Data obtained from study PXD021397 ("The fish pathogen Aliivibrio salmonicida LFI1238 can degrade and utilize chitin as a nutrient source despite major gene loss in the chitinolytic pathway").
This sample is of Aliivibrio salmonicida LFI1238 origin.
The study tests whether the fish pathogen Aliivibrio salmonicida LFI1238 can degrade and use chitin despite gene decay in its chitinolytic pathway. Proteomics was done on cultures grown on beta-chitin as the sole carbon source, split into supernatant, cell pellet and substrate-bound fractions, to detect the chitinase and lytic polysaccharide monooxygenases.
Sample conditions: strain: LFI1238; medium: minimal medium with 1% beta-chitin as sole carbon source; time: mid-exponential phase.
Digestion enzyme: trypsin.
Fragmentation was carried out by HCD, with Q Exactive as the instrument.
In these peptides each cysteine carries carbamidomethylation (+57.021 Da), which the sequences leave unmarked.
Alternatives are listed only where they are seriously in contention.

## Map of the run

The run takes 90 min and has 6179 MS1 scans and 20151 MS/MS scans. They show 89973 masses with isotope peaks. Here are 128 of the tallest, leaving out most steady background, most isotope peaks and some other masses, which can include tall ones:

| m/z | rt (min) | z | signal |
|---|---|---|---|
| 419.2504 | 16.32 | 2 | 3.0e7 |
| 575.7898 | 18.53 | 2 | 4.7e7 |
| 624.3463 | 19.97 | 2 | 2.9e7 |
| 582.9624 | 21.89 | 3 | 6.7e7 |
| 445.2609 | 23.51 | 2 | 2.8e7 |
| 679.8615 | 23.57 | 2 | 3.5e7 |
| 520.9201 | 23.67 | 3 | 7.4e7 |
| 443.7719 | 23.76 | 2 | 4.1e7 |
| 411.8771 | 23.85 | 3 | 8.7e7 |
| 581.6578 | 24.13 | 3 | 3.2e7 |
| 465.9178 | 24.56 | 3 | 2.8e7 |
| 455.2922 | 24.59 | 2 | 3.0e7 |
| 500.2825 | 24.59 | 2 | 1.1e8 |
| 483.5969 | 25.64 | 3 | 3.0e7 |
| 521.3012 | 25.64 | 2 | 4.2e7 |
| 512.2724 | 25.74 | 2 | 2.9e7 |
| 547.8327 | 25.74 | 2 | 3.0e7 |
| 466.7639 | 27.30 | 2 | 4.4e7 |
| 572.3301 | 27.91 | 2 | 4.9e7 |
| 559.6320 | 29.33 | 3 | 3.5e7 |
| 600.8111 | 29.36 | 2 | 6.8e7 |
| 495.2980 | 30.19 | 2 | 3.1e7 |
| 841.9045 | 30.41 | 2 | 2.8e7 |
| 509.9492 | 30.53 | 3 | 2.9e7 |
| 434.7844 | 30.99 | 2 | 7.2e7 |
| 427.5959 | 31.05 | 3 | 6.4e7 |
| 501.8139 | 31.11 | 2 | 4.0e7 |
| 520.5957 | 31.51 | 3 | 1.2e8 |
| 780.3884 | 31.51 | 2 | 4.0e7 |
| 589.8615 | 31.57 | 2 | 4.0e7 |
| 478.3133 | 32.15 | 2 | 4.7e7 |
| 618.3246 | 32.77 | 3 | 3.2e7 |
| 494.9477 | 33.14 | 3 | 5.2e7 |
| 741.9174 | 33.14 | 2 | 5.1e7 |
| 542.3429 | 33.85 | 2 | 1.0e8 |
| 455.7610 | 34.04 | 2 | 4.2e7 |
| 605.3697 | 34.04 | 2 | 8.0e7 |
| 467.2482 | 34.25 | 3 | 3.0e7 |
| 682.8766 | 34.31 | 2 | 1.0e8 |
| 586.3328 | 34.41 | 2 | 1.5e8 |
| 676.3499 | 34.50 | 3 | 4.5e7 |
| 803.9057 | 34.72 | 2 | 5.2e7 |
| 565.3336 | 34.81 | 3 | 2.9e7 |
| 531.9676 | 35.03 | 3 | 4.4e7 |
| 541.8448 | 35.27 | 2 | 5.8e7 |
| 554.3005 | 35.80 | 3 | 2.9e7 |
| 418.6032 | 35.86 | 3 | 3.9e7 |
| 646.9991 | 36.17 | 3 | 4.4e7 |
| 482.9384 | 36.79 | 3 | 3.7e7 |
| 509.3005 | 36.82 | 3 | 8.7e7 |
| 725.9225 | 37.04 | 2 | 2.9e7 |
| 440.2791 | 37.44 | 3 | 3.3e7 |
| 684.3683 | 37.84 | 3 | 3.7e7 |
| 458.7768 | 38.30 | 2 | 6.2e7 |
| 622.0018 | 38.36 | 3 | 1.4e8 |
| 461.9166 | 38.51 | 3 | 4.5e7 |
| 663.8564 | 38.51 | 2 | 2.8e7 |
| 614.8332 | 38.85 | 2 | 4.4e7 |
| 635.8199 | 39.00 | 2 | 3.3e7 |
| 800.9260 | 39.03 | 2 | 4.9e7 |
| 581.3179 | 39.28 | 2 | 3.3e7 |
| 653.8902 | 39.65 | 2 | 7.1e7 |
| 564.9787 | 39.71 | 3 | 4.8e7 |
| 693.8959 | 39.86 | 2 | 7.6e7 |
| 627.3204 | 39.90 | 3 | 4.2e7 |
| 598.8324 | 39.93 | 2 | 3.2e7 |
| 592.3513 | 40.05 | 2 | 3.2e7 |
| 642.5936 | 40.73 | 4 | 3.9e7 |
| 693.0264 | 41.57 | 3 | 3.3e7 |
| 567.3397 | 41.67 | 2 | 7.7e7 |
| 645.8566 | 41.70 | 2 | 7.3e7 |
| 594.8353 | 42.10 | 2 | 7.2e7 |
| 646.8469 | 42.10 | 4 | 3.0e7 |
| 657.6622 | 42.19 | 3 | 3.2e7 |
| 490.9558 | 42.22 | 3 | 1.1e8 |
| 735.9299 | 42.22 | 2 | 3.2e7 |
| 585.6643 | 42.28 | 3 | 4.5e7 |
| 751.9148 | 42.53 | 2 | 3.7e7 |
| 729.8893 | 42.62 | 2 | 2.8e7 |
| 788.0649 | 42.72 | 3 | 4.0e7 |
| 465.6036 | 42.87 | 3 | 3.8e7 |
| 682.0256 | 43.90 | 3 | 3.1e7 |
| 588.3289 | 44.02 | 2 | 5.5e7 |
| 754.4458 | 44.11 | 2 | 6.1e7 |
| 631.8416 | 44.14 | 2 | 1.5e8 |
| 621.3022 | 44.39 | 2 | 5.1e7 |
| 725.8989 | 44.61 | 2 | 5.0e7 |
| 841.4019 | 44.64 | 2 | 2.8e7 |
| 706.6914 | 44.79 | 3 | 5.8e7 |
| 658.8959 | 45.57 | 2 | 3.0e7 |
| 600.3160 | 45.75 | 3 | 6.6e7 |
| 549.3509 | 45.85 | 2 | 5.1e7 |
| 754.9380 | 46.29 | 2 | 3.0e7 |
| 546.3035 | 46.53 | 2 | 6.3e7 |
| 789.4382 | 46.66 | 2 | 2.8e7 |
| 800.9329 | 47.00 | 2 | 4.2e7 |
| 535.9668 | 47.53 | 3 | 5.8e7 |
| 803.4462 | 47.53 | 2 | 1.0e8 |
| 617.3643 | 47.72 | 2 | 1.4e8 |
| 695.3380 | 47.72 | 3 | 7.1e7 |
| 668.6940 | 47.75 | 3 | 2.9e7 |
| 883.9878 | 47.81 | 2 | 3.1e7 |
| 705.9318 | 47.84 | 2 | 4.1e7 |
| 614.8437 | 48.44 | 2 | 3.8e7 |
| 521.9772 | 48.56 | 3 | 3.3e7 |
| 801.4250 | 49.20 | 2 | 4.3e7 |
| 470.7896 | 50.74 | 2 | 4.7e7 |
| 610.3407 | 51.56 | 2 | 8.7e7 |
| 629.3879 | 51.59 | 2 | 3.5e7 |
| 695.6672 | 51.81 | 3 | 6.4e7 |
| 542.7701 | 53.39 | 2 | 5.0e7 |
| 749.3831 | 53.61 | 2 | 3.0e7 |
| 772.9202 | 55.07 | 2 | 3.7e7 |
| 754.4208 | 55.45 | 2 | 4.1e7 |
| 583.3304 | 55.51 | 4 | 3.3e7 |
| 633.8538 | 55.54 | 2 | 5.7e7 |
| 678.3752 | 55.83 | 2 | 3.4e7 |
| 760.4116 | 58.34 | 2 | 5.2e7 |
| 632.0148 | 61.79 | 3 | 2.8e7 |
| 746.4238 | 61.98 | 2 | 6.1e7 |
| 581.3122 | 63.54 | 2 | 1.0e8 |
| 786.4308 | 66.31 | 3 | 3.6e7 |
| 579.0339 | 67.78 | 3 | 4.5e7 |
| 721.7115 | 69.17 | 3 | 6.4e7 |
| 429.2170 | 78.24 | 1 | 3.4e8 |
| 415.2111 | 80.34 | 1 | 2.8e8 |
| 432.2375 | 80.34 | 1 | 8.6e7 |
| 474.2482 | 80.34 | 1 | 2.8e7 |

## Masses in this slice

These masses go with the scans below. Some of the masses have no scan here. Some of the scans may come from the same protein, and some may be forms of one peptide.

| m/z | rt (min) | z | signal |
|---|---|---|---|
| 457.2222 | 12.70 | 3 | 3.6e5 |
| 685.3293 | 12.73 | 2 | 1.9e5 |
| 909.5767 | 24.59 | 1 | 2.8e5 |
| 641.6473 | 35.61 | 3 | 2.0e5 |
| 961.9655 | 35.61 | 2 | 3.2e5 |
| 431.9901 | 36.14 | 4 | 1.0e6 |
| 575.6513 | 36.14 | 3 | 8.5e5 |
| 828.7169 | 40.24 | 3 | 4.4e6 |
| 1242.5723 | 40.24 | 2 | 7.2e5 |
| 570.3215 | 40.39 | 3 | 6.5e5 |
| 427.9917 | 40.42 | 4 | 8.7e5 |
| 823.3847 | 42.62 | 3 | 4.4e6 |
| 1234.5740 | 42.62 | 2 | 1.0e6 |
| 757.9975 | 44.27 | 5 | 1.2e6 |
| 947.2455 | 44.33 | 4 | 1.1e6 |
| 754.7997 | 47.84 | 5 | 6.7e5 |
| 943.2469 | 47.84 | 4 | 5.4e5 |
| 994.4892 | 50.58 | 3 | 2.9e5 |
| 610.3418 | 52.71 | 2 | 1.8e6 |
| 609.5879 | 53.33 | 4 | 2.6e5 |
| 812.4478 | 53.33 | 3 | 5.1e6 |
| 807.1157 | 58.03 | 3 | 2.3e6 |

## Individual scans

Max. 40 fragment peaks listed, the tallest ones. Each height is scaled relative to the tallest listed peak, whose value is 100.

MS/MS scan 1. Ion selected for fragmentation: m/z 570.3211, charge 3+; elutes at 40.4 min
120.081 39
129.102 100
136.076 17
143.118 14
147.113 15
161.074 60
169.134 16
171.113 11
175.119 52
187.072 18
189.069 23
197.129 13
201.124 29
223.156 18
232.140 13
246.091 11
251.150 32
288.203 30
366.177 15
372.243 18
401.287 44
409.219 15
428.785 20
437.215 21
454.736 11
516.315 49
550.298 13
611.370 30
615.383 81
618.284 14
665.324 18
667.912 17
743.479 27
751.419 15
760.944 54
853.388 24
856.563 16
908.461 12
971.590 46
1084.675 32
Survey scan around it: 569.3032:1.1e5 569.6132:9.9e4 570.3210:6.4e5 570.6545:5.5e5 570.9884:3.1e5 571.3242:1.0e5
Shortlist:
  GMGELHLDIKVDILR (secure, 99%)
Protein: Elongation factor G (fusA, B6ENH1)
Fragment assignments: a2 at 161.07, y1 at 175.12, internal GE at 187.07, b2 at 189.07, internal LH-CO at 223.16, b3 at 246.09, internal LH at 251.15, y2 at 288.20, internal HLD at 366.18, y6 2+ at 372.24, y3 at 401.29, y7 2+ at 428.79, internal GELH at 437.22, y4 at 516.32, y10 2+ at 611.37, y5 at 615.38, y11 2+ at 667.91, y6 at 743.48, y13 2+ at 760.94, b8 at 853.39, y7 at 856.56, y8 at 971.59, y9 at 1084.68

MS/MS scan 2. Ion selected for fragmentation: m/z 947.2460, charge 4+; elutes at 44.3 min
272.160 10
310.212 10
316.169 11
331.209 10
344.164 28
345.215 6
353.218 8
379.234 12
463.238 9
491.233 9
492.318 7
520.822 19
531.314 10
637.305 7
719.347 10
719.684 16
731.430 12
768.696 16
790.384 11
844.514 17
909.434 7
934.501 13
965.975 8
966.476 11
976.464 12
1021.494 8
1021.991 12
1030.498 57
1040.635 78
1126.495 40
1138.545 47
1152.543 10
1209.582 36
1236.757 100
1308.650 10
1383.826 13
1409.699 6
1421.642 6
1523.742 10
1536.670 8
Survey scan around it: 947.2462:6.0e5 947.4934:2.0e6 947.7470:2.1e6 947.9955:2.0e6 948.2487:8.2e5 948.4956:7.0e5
Shortlist:
  NVQTGHTLCDPKHEVTLEPM(+15.99)VFPVPVISISVTPK (probable, 90%)
Protein: Elongation factor G (fusA, B6ENH1)
Fragment assignments: internal PVI at 310.21, internal PM(+15.99)V at 344.16, y3 at 345.22, internal PM(+15.99)VF at 491.23, y10 2+ at 520.82, y5 at 531.31, b6 at 637.31, b19 3+ at 719.68, y7 at 731.43, b20 3+ at 768.70, y8 at 844.51, b16 2+ at 909.43, b17 2+ at 965.98, b17 2+ isotope at 966.48, b18-H2O 2+ at 1021.49, b18-NH3 2+ at 1021.99, b18 2+ at 1030.50, y10 at 1040.64, b10 at 1126.50, b20 2+ at 1152.54, y12 at 1236.76, y13 at 1383.83
Probably mixed in: GITVNTVAPGFIETDMTK, charge 2, m/z 947.48; its peaks: b3 at 272.16, y10 at 1138.55, y11 at 1209.58, y12 at 1308.65, y13 at 1409.70, y14 at 1523.74

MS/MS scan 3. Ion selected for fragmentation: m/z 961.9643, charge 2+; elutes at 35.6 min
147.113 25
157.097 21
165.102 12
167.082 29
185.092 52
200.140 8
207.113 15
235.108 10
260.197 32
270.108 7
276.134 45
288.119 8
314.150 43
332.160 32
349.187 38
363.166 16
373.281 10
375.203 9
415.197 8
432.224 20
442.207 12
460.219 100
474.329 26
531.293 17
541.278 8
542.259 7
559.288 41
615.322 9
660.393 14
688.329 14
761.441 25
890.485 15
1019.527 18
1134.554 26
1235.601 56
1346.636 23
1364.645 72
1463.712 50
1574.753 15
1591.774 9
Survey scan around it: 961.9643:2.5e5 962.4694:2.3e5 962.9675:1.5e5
Shortlist:
  PSFQVETDEETGETILK (secure, 99%)
Protein: Elongation factor G (fusA, B6ENH1)
Fragment assignments: y1 at 147.11, a2 at 157.10, b2-H2O at 167.08, b2 at 185.09, internal SF-CO at 207.11, internal SF at 235.11, y2 at 260.20, internal ETG-H2O at 270.11, internal FQ at 276.13, internal ETG at 288.12, b3-H2O at 314.15, b3 at 332.16, internal SFQ at 363.17, y3 at 373.28, internal FQV at 375.20, a4 at 432.22, b4-H2O at 442.21, b4 at 460.22, y4 at 474.33, a5 at 531.29, b5-H2O at 541.28, b5-NH3 at 542.26, b5 at 559.29, y6 at 660.39, b6 at 688.33, y7 at 761.44, y8 at 890.49, y9 at 1019.53, y10 at 1134.55, y11 at 1235.60, y12-H2O at 1346.64, y12 at 1364.65, y13 at 1463.71, y14-NH3 at 1574.75, y14 at 1591.77

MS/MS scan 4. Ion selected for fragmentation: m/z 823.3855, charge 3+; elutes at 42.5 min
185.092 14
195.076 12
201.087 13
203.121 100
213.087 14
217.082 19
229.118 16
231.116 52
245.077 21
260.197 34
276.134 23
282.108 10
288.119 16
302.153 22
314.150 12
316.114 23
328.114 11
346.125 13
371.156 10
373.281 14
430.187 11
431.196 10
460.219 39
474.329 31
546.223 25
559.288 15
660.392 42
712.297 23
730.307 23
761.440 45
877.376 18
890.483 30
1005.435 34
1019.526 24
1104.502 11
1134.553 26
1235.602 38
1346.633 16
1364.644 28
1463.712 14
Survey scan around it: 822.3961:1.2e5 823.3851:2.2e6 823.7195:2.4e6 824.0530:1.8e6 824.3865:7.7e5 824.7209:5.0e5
Against scan 3, this peptide measures about 545.22 Da heavier. The peaks in common include scan 3's y6, y7, y8, y9, y10, y11, y12 and y13. Moved by the same mass: that scan's b2 to 730.31 (b7 here), b3 to 877.38 (b8 here), b4 to 1005.44 (b9 here), b5 to 1104.50 (b10 here).
Shortlist:
  MVAEDPSFQVETDEETGETILK (secure, 99%)
Protein: Elongation factor G (fusA, B6ENH1)
Fragment assignments: internal PS at 185.09, internal AE at 201.09, a2 at 203.12, internal DP at 213.09, internal TD at 217.08, internal VE at 229.12, b2 at 231.12, internal ED at 245.08, y2 at 260.20, internal FQ at 276.13, internal ETG at 288.12, b3 at 302.15, internal AED at 316.11, internal ETD-H2O at 328.11, internal ETD at 346.13, y3 at 373.28, b4 at 431.20, internal PSFQ at 460.22, y4 at 474.33, b5 at 546.22, internal PSFQV at 559.29, y6 at 660.39, b7-H2O at 712.30, b7 at 730.31, y7 at 761.44, b8 at 877.38, y8 at 890.48, b9 at 1005.44, y9 at 1019.53, b10 at 1104.50, y10 at 1134.55, y11 at 1235.60, y12-H2O at 1346.63, y12 at 1364.64, y13 at 1463.71

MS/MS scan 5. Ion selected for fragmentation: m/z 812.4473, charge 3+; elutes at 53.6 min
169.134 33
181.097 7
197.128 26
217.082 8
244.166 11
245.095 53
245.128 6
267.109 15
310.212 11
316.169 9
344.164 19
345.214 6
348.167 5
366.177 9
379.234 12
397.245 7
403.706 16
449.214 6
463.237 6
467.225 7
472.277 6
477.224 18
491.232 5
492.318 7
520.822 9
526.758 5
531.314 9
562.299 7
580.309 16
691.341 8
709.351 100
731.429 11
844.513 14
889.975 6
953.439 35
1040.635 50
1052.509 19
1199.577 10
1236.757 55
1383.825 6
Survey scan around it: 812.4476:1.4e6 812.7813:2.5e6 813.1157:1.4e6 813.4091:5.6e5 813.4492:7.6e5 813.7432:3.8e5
Against scan 2, this peptide measures about 1350.63 Da lighter. The peaks in common include scan 2's y3, y5, y7, y8, y10, y10 2+, y12 and y13. Shifted by that mass, divided by the ion's charge: that scan's b20 2+ to 477.22 (b8 2+ here).
Shortlist:
  HEVTLEPM(+15.99)VFPVPVISISVTPK (secure, 99%)
Protein: Elongation factor G (fusA, B6ENH1)
Fragment assignments: internal PV-CO at 169.13, internal PV at 197.13, y2 at 244.17, internal PM(+15.99) at 245.10, internal FP at 245.13, b2 at 267.11, internal PVI at 310.21, internal PM(+15.99)V at 344.16, y3 at 345.21, b3-H2O at 348.17, b3 at 366.18, internal PVIS at 397.25, b7 2+ at 403.71, b4-H2O at 449.21, b4 at 467.23, b8 2+ at 477.22, internal PM(+15.99)VF at 491.23, y10 2+ at 520.82, b9 2+ at 526.76, y5 at 531.31, b5-H2O at 562.30, b5 at 580.31, b6-H2O at 691.34, b6 at 709.35, y7 at 731.43, y8 at 844.51, b8 at 953.44, y10 at 1040.64, b9 at 1052.51, b10 at 1199.58, y12 at 1236.76, y13 at 1383.83

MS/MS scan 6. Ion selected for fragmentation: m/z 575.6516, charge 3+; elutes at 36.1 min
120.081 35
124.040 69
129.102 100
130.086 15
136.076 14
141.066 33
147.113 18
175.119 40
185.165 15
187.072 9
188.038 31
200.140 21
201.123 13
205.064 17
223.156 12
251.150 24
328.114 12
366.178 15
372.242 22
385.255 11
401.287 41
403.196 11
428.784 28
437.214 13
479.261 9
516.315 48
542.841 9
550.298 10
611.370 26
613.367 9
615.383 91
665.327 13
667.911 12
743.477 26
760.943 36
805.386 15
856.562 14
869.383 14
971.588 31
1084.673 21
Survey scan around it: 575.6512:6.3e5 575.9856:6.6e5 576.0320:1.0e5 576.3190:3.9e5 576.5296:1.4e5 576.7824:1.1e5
Against scan 1, the neutral mass is about 15.99 Da heavier. Shared peaks include scan 1's y6 2+, y7, y7 2+, y8, y9, y10 2+, y11 2+ and y13 2+. Moved by the same mass: scan 1's b2 to 205.06, b8 to 869.38.
Shortlist:
  GM(+15.99)GELHLDIKVDILR (secure, 99%)
Protein: Elongation factor G (fusA, B6ENH1)
Fragment assignments: b2-CH4SO at 141.07, y1 at 175.12, internal GE at 187.07, b2 at 205.06, internal LH-CO at 223.16, internal LH at 251.15, internal HLD at 366.18, y6 2+ at 372.24, y3 at 401.29, y7 2+ at 428.78, internal GELH at 437.21, internal LHLD at 479.26, y4 at 516.32, y9 2+ at 542.84, y10 2+ at 611.37, y5 at 615.38, y11 2+ at 667.91, y6 at 743.48, y13 2+ at 760.94, b8-CH4SO at 805.39, y7 at 856.56, b8 at 869.38, y8 at 971.59, y9 at 1084.67

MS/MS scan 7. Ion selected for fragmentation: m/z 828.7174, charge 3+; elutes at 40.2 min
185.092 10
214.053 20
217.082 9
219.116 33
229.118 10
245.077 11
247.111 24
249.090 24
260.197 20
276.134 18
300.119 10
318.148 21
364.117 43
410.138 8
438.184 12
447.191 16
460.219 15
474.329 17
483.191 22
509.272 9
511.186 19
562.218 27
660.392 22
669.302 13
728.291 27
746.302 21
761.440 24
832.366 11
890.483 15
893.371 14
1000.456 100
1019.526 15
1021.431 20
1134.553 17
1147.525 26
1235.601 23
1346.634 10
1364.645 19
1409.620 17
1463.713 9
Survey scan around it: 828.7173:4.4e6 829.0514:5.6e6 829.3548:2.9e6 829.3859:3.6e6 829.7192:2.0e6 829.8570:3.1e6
Against scan 4, the neutral mass is about 16.00 Da heavier. The peaks in common include that scan's y6, y7, y8, y9, y10, y11, y12 and y13. Shifted by that mass: that scan's b2 to 247.11, b3 to 318.15, b4 to 447.19, b5 to 562.22, b7 to 746.30.
Shortlist:
  M(+15.99)VAEDPSFQVETDEETGETILK (secure, 99%)
Protein: Elongation factor G (fusA, B6ENH1)
Fragment assignments: internal PS at 185.09, internal TD at 217.08, a2 at 219.12, internal VE at 229.12, internal ED at 245.08, b2 at 247.11, y2 at 260.20, internal FQ at 276.13, internal DPS at 300.12, b3 at 318.15, b4 at 447.19, internal PSFQ at 460.22, y4 at 474.33, b5 at 562.22, y6 at 660.39, b7-H2O at 728.29, b7 at 746.30, y7 at 761.44, y8 at 890.48, b8 at 893.37, y9 at 1019.53, b9 at 1021.43, y10 at 1134.55, y11 at 1235.60, y12-H2O at 1346.63, y12 at 1364.65, y13 at 1463.71
Probably mixed in: TM(+15.99)DFFPAYCGSAFK, charge 2, m/z 829.35; its peaks: b2 at 249.09, b3 at 364.12, y5 at 509.27, b4 at 511.19, y6 at 669.30, y7 at 832.37, y9 at 1000.46, y10 at 1147.53, y12 at 1409.62

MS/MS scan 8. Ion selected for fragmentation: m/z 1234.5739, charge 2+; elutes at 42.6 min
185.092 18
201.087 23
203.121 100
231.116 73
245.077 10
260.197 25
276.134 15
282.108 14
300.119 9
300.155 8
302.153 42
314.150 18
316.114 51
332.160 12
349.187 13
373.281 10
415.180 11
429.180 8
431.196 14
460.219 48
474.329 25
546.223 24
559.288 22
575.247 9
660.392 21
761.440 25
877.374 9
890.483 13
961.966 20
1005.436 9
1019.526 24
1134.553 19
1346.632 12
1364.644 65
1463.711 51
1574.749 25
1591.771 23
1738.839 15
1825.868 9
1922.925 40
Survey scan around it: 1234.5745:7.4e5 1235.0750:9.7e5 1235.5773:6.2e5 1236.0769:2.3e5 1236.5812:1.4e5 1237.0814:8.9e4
The same neutral mass as scan 4, at another charge and at about the same time. Shared peaks include scan 4's y4, y6, y7, y8, y9, y10, y12 and y13.
Shortlist:
  MVAEDPSFQVETDEETGETILK (secure, 99%)
Protein: Elongation factor G (fusA, B6ENH1)
Fragment assignments: internal PS at 185.09, internal AE at 201.09, a2 at 203.12, b2 at 231.12, internal ED at 245.08, y2 at 260.20, internal FQ at 276.13, internal DPS-H2O at 282.11, internal DPS at 300.12, internal VAE at 300.16, b3 at 302.15, internal PSF-H2O at 314.15, internal AED at 316.11, internal PSF at 332.16, y3 at 373.28, internal VAED at 415.18, b4 at 431.20, internal PSFQ at 460.22, y4 at 474.33, b5 at 546.22, internal PSFQV at 559.29, y6 at 660.39, y7 at 761.44, b8 at 877.37, y8 at 890.48, y17 2+ at 961.97, b9 at 1005.44, y9 at 1019.53, y10 at 1134.55, y12-H2O at 1346.63, y12 at 1364.64, y13 at 1463.71, y14-NH3 at 1574.75, y14 at 1591.77, y15 at 1738.84, y16 at 1825.87, y17 at 1922.93

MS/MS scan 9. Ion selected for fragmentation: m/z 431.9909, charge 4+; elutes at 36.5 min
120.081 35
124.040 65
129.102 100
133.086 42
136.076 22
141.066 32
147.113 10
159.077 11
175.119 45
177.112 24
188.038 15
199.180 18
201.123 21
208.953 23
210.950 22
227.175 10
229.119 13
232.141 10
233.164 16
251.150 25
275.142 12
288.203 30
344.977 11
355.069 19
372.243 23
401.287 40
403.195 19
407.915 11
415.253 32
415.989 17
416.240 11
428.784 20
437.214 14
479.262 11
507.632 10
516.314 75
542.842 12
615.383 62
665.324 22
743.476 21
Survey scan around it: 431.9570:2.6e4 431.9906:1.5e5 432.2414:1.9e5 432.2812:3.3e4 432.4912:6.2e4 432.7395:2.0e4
Same neutral mass as scan 6, in a different charge state and at about the same time. Recurring here: scan 6's y1, y3, y4, y5, y6, y6 2+, y7 2+ and y9 2+.
Shortlist:
  GM(+15.99)GELHLDIKVDILR (secure, 99%)
Protein: Elongation factor G (fusA, B6ENH1)
Fragment assignments: b2-CH4SO at 141.07, y1 at 175.12, y2 at 288.20, y6 2+ at 372.24, y3 at 401.29, y10 3+ at 407.92, p-CH4SO 4+ at 415.99, p-CH4SO 4+ isotope at 416.24, y7 2+ at 428.78, internal GELH at 437.21, internal LHLD at 479.26, y13 3+ at 507.63, y4 at 516.31, y9 2+ at 542.84, y5 at 615.38, y6 at 743.48

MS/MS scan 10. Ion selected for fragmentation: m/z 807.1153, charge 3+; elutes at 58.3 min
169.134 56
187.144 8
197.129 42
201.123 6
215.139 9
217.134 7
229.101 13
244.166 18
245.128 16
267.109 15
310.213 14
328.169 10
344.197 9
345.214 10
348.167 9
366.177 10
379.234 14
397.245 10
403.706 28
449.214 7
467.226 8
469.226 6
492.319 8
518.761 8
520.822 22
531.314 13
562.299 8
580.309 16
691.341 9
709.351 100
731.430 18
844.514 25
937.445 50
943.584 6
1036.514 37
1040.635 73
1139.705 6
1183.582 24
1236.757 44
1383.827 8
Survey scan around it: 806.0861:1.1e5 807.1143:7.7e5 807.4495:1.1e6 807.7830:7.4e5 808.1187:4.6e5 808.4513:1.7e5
Against scan 5, this peptide measures about 16.00 Da lighter. Recurring here: that scan's y3, y5, y7, y8, y10, y10 2+, y12 and y13. Moved by the same mass, divided by the ion's charge: that scan's b8 to 937.45, b8 2+ to 469.23, b9 to 1036.51, b9 2+ to 518.76, b10 to 1183.58.
Shortlist:
  HEVTLEPMVFPVPVISISVTPK (secure, 99%)
Protein: Elongation factor G (fusA, B6ENH1)
Fragment assignments: internal PV-CO at 169.13, internal TL-CO at 187.14, internal PV at 197.13, internal VT at 201.12, internal TL at 215.14, internal FP-CO at 217.13, internal PM at 229.10, y2 at 244.17, internal FP at 245.13, b2 at 267.11, internal PVI at 310.21, internal PMV at 328.17, internal VFP at 344.20, y3 at 345.21, b3-H2O at 348.17, b3 at 366.18, internal PVIS at 397.25, b7 2+ at 403.71, b4-H2O at 449.21, b4 at 467.23, b8 2+ at 469.23, b9 2+ at 518.76, y10 2+ at 520.82, y5 at 531.31, b5-H2O at 562.30, b5 at 580.31, b6-H2O at 691.34, b6 at 709.35, y7 at 731.43, y8 at 844.51, b8 at 937.45, y9 at 943.58, b9 at 1036.51, y10 at 1040.64, y11 at 1139.71, b10 at 1183.58, y12 at 1236.76, y13 at 1383.83

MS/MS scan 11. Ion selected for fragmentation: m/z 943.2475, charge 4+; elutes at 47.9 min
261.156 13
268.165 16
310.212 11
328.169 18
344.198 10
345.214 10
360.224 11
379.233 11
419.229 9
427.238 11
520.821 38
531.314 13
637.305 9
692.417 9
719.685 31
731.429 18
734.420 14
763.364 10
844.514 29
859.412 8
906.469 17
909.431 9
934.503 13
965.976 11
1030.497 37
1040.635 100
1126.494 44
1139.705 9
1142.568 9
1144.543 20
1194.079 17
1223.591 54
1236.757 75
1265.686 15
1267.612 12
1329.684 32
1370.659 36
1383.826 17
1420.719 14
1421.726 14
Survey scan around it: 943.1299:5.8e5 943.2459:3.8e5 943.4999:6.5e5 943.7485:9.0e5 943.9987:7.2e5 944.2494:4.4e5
Compared with scan 2, the neutral mass is about 15.99 Da lighter. The peaks in common include that scan's y3, y5, y7, y8, y10, y10 2+, y12 and y13. Moved by the same mass, divided by the ion's charge: scan 2's b20 2+ to 1144.54, b20 3+ to 763.36.
Shortlist:
  NVQTGHTLCDPKHEVTLEPMVFPVPVISISVTPK (probable, 90%)
Protein: Elongation factor G (fusA, B6ENH1)
Fragment assignments: internal PVI at 310.21, internal PMV at 328.17, internal VFP at 344.20, y3 at 345.21, y10 2+ at 520.82, y5 at 531.31, b6 at 637.31, y13 2+ at 692.42, b19 3+ at 719.69, y7 at 731.43, b20 3+ at 763.36, y8 at 844.51, b16 2+ at 909.43, b17 2+ at 965.98, b18 2+ at 1030.50, y10 at 1040.64, b10 at 1126.49, y11 at 1139.71, b20 2+ at 1144.54, b21 2+ at 1194.08, y12 at 1236.76, b22 2+ at 1267.61, y13 at 1383.83

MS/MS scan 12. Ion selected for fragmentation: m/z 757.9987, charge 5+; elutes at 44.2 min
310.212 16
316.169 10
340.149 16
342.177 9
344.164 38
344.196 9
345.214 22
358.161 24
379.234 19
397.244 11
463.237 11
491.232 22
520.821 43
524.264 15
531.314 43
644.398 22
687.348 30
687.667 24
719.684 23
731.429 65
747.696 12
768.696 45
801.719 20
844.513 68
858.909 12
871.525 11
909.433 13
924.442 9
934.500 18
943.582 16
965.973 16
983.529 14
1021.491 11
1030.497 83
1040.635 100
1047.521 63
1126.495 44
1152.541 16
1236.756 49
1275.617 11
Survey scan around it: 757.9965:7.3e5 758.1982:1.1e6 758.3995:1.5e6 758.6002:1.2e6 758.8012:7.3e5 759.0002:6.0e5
Same neutral mass as scan 2, in a different charge state and at about the same time. The peaks in common include that scan's b20 3+, y3, y5, y7, y8, y10, y10 2+ and y12.
Shortlist:
  NVQTGHTLCDPKHEVTLEPM(+15.99)VFPVPVISISVTPK (secure, 99%)
Protein: Elongation factor G (fusA, B6ENH1)
Fragment assignments: internal PVI at 310.21, b3 at 342.18, internal PM(+15.99)V at 344.16, internal VFP at 344.20, y3 at 345.21, internal PVIS at 397.24, internal PM(+15.99)VF at 491.23, y10 2+ at 520.82, y5 at 531.31, y6 at 644.40, b19 3+ at 719.68, y7 at 731.43, b20 3+ at 768.70, b21 3+ at 801.72, y8 at 844.51, b15 2+ at 858.91, b16 2+ at 909.43, y9 at 943.58, b17 2+ at 965.97, b18-H2O 2+ at 1021.49, b18 2+ at 1030.50, y10 at 1040.64, b10 at 1126.50, b20 2+ at 1152.54, y12 at 1236.76, b22 2+ at 1275.62

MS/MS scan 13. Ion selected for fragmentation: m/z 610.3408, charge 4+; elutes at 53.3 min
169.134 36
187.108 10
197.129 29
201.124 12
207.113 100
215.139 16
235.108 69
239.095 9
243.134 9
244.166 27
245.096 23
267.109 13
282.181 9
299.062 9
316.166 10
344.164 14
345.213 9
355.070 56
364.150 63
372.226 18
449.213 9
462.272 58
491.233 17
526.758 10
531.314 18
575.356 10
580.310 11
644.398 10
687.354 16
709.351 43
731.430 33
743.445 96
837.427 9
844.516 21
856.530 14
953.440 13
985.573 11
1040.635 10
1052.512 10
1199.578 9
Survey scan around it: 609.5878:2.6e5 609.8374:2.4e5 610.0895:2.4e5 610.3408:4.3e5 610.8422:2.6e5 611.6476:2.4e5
Shortlist:
  HEVTLEPM(+15.99)VFPVPVISISVTPK as its M+3 isotope (secure, 99%)
Protein: Elongation factor G (fusA, B6ENH1)
Fragment assignments: y2 at 244.17, b2 at 267.11, internal PM(+15.99)V at 344.16, y3 at 345.21, b4-H2O at 449.21, internal PM(+15.99)VF at 491.23, b9 2+ at 526.76, y5 at 531.31, b5 at 580.31, y6 at 644.40, internal PM(+15.99)VFPV at 687.35, b6 at 709.35, y7 at 731.43, y8 at 844.52, b8 at 953.44, y10 at 1040.64, b9 at 1052.51, b10 at 1199.58

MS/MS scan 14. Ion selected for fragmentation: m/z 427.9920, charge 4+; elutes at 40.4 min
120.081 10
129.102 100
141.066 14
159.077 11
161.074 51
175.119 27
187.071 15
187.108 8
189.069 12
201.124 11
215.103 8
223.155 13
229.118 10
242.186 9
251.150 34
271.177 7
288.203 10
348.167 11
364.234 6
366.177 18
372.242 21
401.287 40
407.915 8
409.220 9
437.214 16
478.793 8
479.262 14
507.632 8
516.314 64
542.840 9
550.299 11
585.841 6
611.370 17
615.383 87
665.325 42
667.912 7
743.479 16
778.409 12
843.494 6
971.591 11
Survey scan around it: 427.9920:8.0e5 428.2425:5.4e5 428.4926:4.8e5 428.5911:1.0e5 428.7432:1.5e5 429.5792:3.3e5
Same neutral mass as scan 1, at another charge and at about the same time. The peaks in common include scan 1's y3, y4, y5, y6, y6 2+, y8, y10 2+ and y11 2+.
Shortlist:
  GMGELHLDIKVDILR (secure, 99%)
Protein: Elongation factor G (fusA, B6ENH1)
Fragment assignments: internal GE-CO at 159.08, a2 at 161.07, y1 at 175.12, internal GE at 187.07, internal VD-CO at 187.11, b2 at 189.07, internal LD-CO at 201.12, internal VD at 215.10, internal LH-CO at 223.16, internal LD at 229.12, internal IK at 242.19, internal LH at 251.15, y2-NH3 at 271.18, y2 at 288.20, internal LHL at 364.23, internal HLD at 366.18, y6 2+ at 372.24, y3 at 401.29, y10 3+ at 407.92, internal GELH at 437.21, internal LHLD at 479.26, y13 3+ at 507.63, y4 at 516.31, y9 2+ at 542.84, y10 2+ at 611.37, y5 at 615.38, y11 2+ at 667.91, y6 at 743.48, y8 at 971.59

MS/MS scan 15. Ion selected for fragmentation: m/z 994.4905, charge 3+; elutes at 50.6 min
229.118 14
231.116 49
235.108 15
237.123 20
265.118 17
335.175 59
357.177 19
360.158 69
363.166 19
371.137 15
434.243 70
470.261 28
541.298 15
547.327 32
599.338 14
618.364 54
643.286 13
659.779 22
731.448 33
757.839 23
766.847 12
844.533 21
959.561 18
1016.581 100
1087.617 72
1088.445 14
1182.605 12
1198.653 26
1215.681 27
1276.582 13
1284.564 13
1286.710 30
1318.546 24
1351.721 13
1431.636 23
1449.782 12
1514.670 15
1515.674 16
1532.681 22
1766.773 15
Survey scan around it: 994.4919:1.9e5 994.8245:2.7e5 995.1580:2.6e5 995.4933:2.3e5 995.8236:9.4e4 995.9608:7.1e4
Shortlist:
  MVEMQANDRNELTYAQAGDIIAIVGMK (secure, 99%)
Protein: Elongation factor G (fusA, B6ENH1)
Fragment assignments: internal VE at 229.12, b2 at 231.12, internal YA at 235.11, internal TY-CO at 237.12, internal TY at 265.12, y3 at 335.18, internal NEL at 357.18, b3 at 360.16, internal YAQ at 363.17, y4 at 434.24, y5 at 547.33, y12-H2O 2+ at 599.34, y6 at 618.36, b11 2+ at 659.78, y7 at 731.45, b13-H2O 2+ at 757.84, b13 2+ at 766.85, y8 at 844.53, y9 at 959.56, y10 at 1016.58, y11 at 1087.62, y12-NH3 at 1198.65, y12 at 1215.68, y13 at 1286.71, b11 at 1318.55, b12 at 1431.64, y14 at 1449.78, b13-H2O at 1514.67, b13-H2O isotope at 1515.67, b13 at 1532.68, b15 at 1766.77

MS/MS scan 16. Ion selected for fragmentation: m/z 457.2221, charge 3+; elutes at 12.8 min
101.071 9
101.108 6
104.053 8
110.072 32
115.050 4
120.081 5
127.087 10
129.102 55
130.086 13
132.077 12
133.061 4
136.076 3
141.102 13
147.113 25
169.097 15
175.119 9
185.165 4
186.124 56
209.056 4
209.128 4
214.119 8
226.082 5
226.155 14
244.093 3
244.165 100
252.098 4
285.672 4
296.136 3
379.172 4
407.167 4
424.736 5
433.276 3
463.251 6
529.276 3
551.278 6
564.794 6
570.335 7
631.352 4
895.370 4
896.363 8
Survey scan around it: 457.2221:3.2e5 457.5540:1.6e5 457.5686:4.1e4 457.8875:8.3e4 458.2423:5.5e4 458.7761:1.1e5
Shortlist:
  NVQTGHTLCDPK (probable, 90%)
Protein: Elongation factor G (fusA, B6ENH1)
Fragment assignments: imm. Q at 101.07, imm. K at 101.11, imm. H at 110.07, y1-H2O at 129.10, y1-NH3 at 130.09, y1 at 147.11, a2 at 186.12, b2 at 214.12, y2-H2O at 226.16, y2 at 244.17, internal TGH at 296.14

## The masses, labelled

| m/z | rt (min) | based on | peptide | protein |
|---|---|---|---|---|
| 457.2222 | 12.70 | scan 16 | NVQTGHTLCDPK | fusA |
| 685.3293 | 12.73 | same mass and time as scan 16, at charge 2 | NVQTGHTLCDPK | fusA |
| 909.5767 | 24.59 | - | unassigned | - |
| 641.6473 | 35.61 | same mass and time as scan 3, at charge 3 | PSFQVETDEETGETILK | fusA |
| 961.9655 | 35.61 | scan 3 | PSFQVETDEETGETILK | fusA |
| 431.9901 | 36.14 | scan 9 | GM(+15.99)GELHLDIKVDILR | fusA |
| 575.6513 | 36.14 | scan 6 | GM(+15.99)GELHLDIKVDILR | fusA |
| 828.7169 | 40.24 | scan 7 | M(+15.99)VAEDPSFQVETDEETGETILK | fusA |
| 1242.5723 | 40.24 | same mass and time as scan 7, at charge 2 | M(+15.99)VAEDPSFQVETDEETGETILK | fusA |
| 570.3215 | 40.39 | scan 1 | GMGELHLDIKVDILR | fusA |
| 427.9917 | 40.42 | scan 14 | GMGELHLDIKVDILR | fusA |
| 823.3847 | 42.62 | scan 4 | MVAEDPSFQVETDEETGETILK | fusA |
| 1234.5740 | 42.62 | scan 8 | MVAEDPSFQVETDEETGETILK | fusA |
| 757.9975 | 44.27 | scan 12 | NVQTGHTLCDPKHEVTLEPM(+15.99)VFPVPVISISVTPK | fusA |
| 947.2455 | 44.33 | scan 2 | NVQTGHTLCDPKHEVTLEPM(+15.99)VFPVPVISISVTPK | fusA |
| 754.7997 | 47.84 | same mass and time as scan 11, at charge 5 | NVQTGHTLCDPKHEVTLEPMVFPVPVISISVTPK | fusA |
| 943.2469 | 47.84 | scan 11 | NVQTGHTLCDPKHEVTLEPMVFPVPVISISVTPK | fusA |
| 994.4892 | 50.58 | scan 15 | MVEMQANDRNELTYAQAGDIIAIVGMK | fusA |
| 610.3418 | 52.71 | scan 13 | HEVTLEPM(+15.99)VFPVPVISISVTPK as its M+3 isotope | fusA |
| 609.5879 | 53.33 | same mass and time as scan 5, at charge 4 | HEVTLEPM(+15.99)VFPVPVISISVTPK | fusA |
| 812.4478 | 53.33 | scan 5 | HEVTLEPM(+15.99)VFPVPVISISVTPK | fusA |
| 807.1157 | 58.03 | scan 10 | HEVTLEPMVFPVPVISISVTPK | fusA |

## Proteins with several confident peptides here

- Scans 1, 2, 3, 4, 5, 6, 7, 8, 9, 10, 11, 12, 13, 14, 15 and 16: 7 peptides of Elongation factor G (fusA, B6ENH1). These scans cover residues 352-412 and 427-463 of its 694 residues.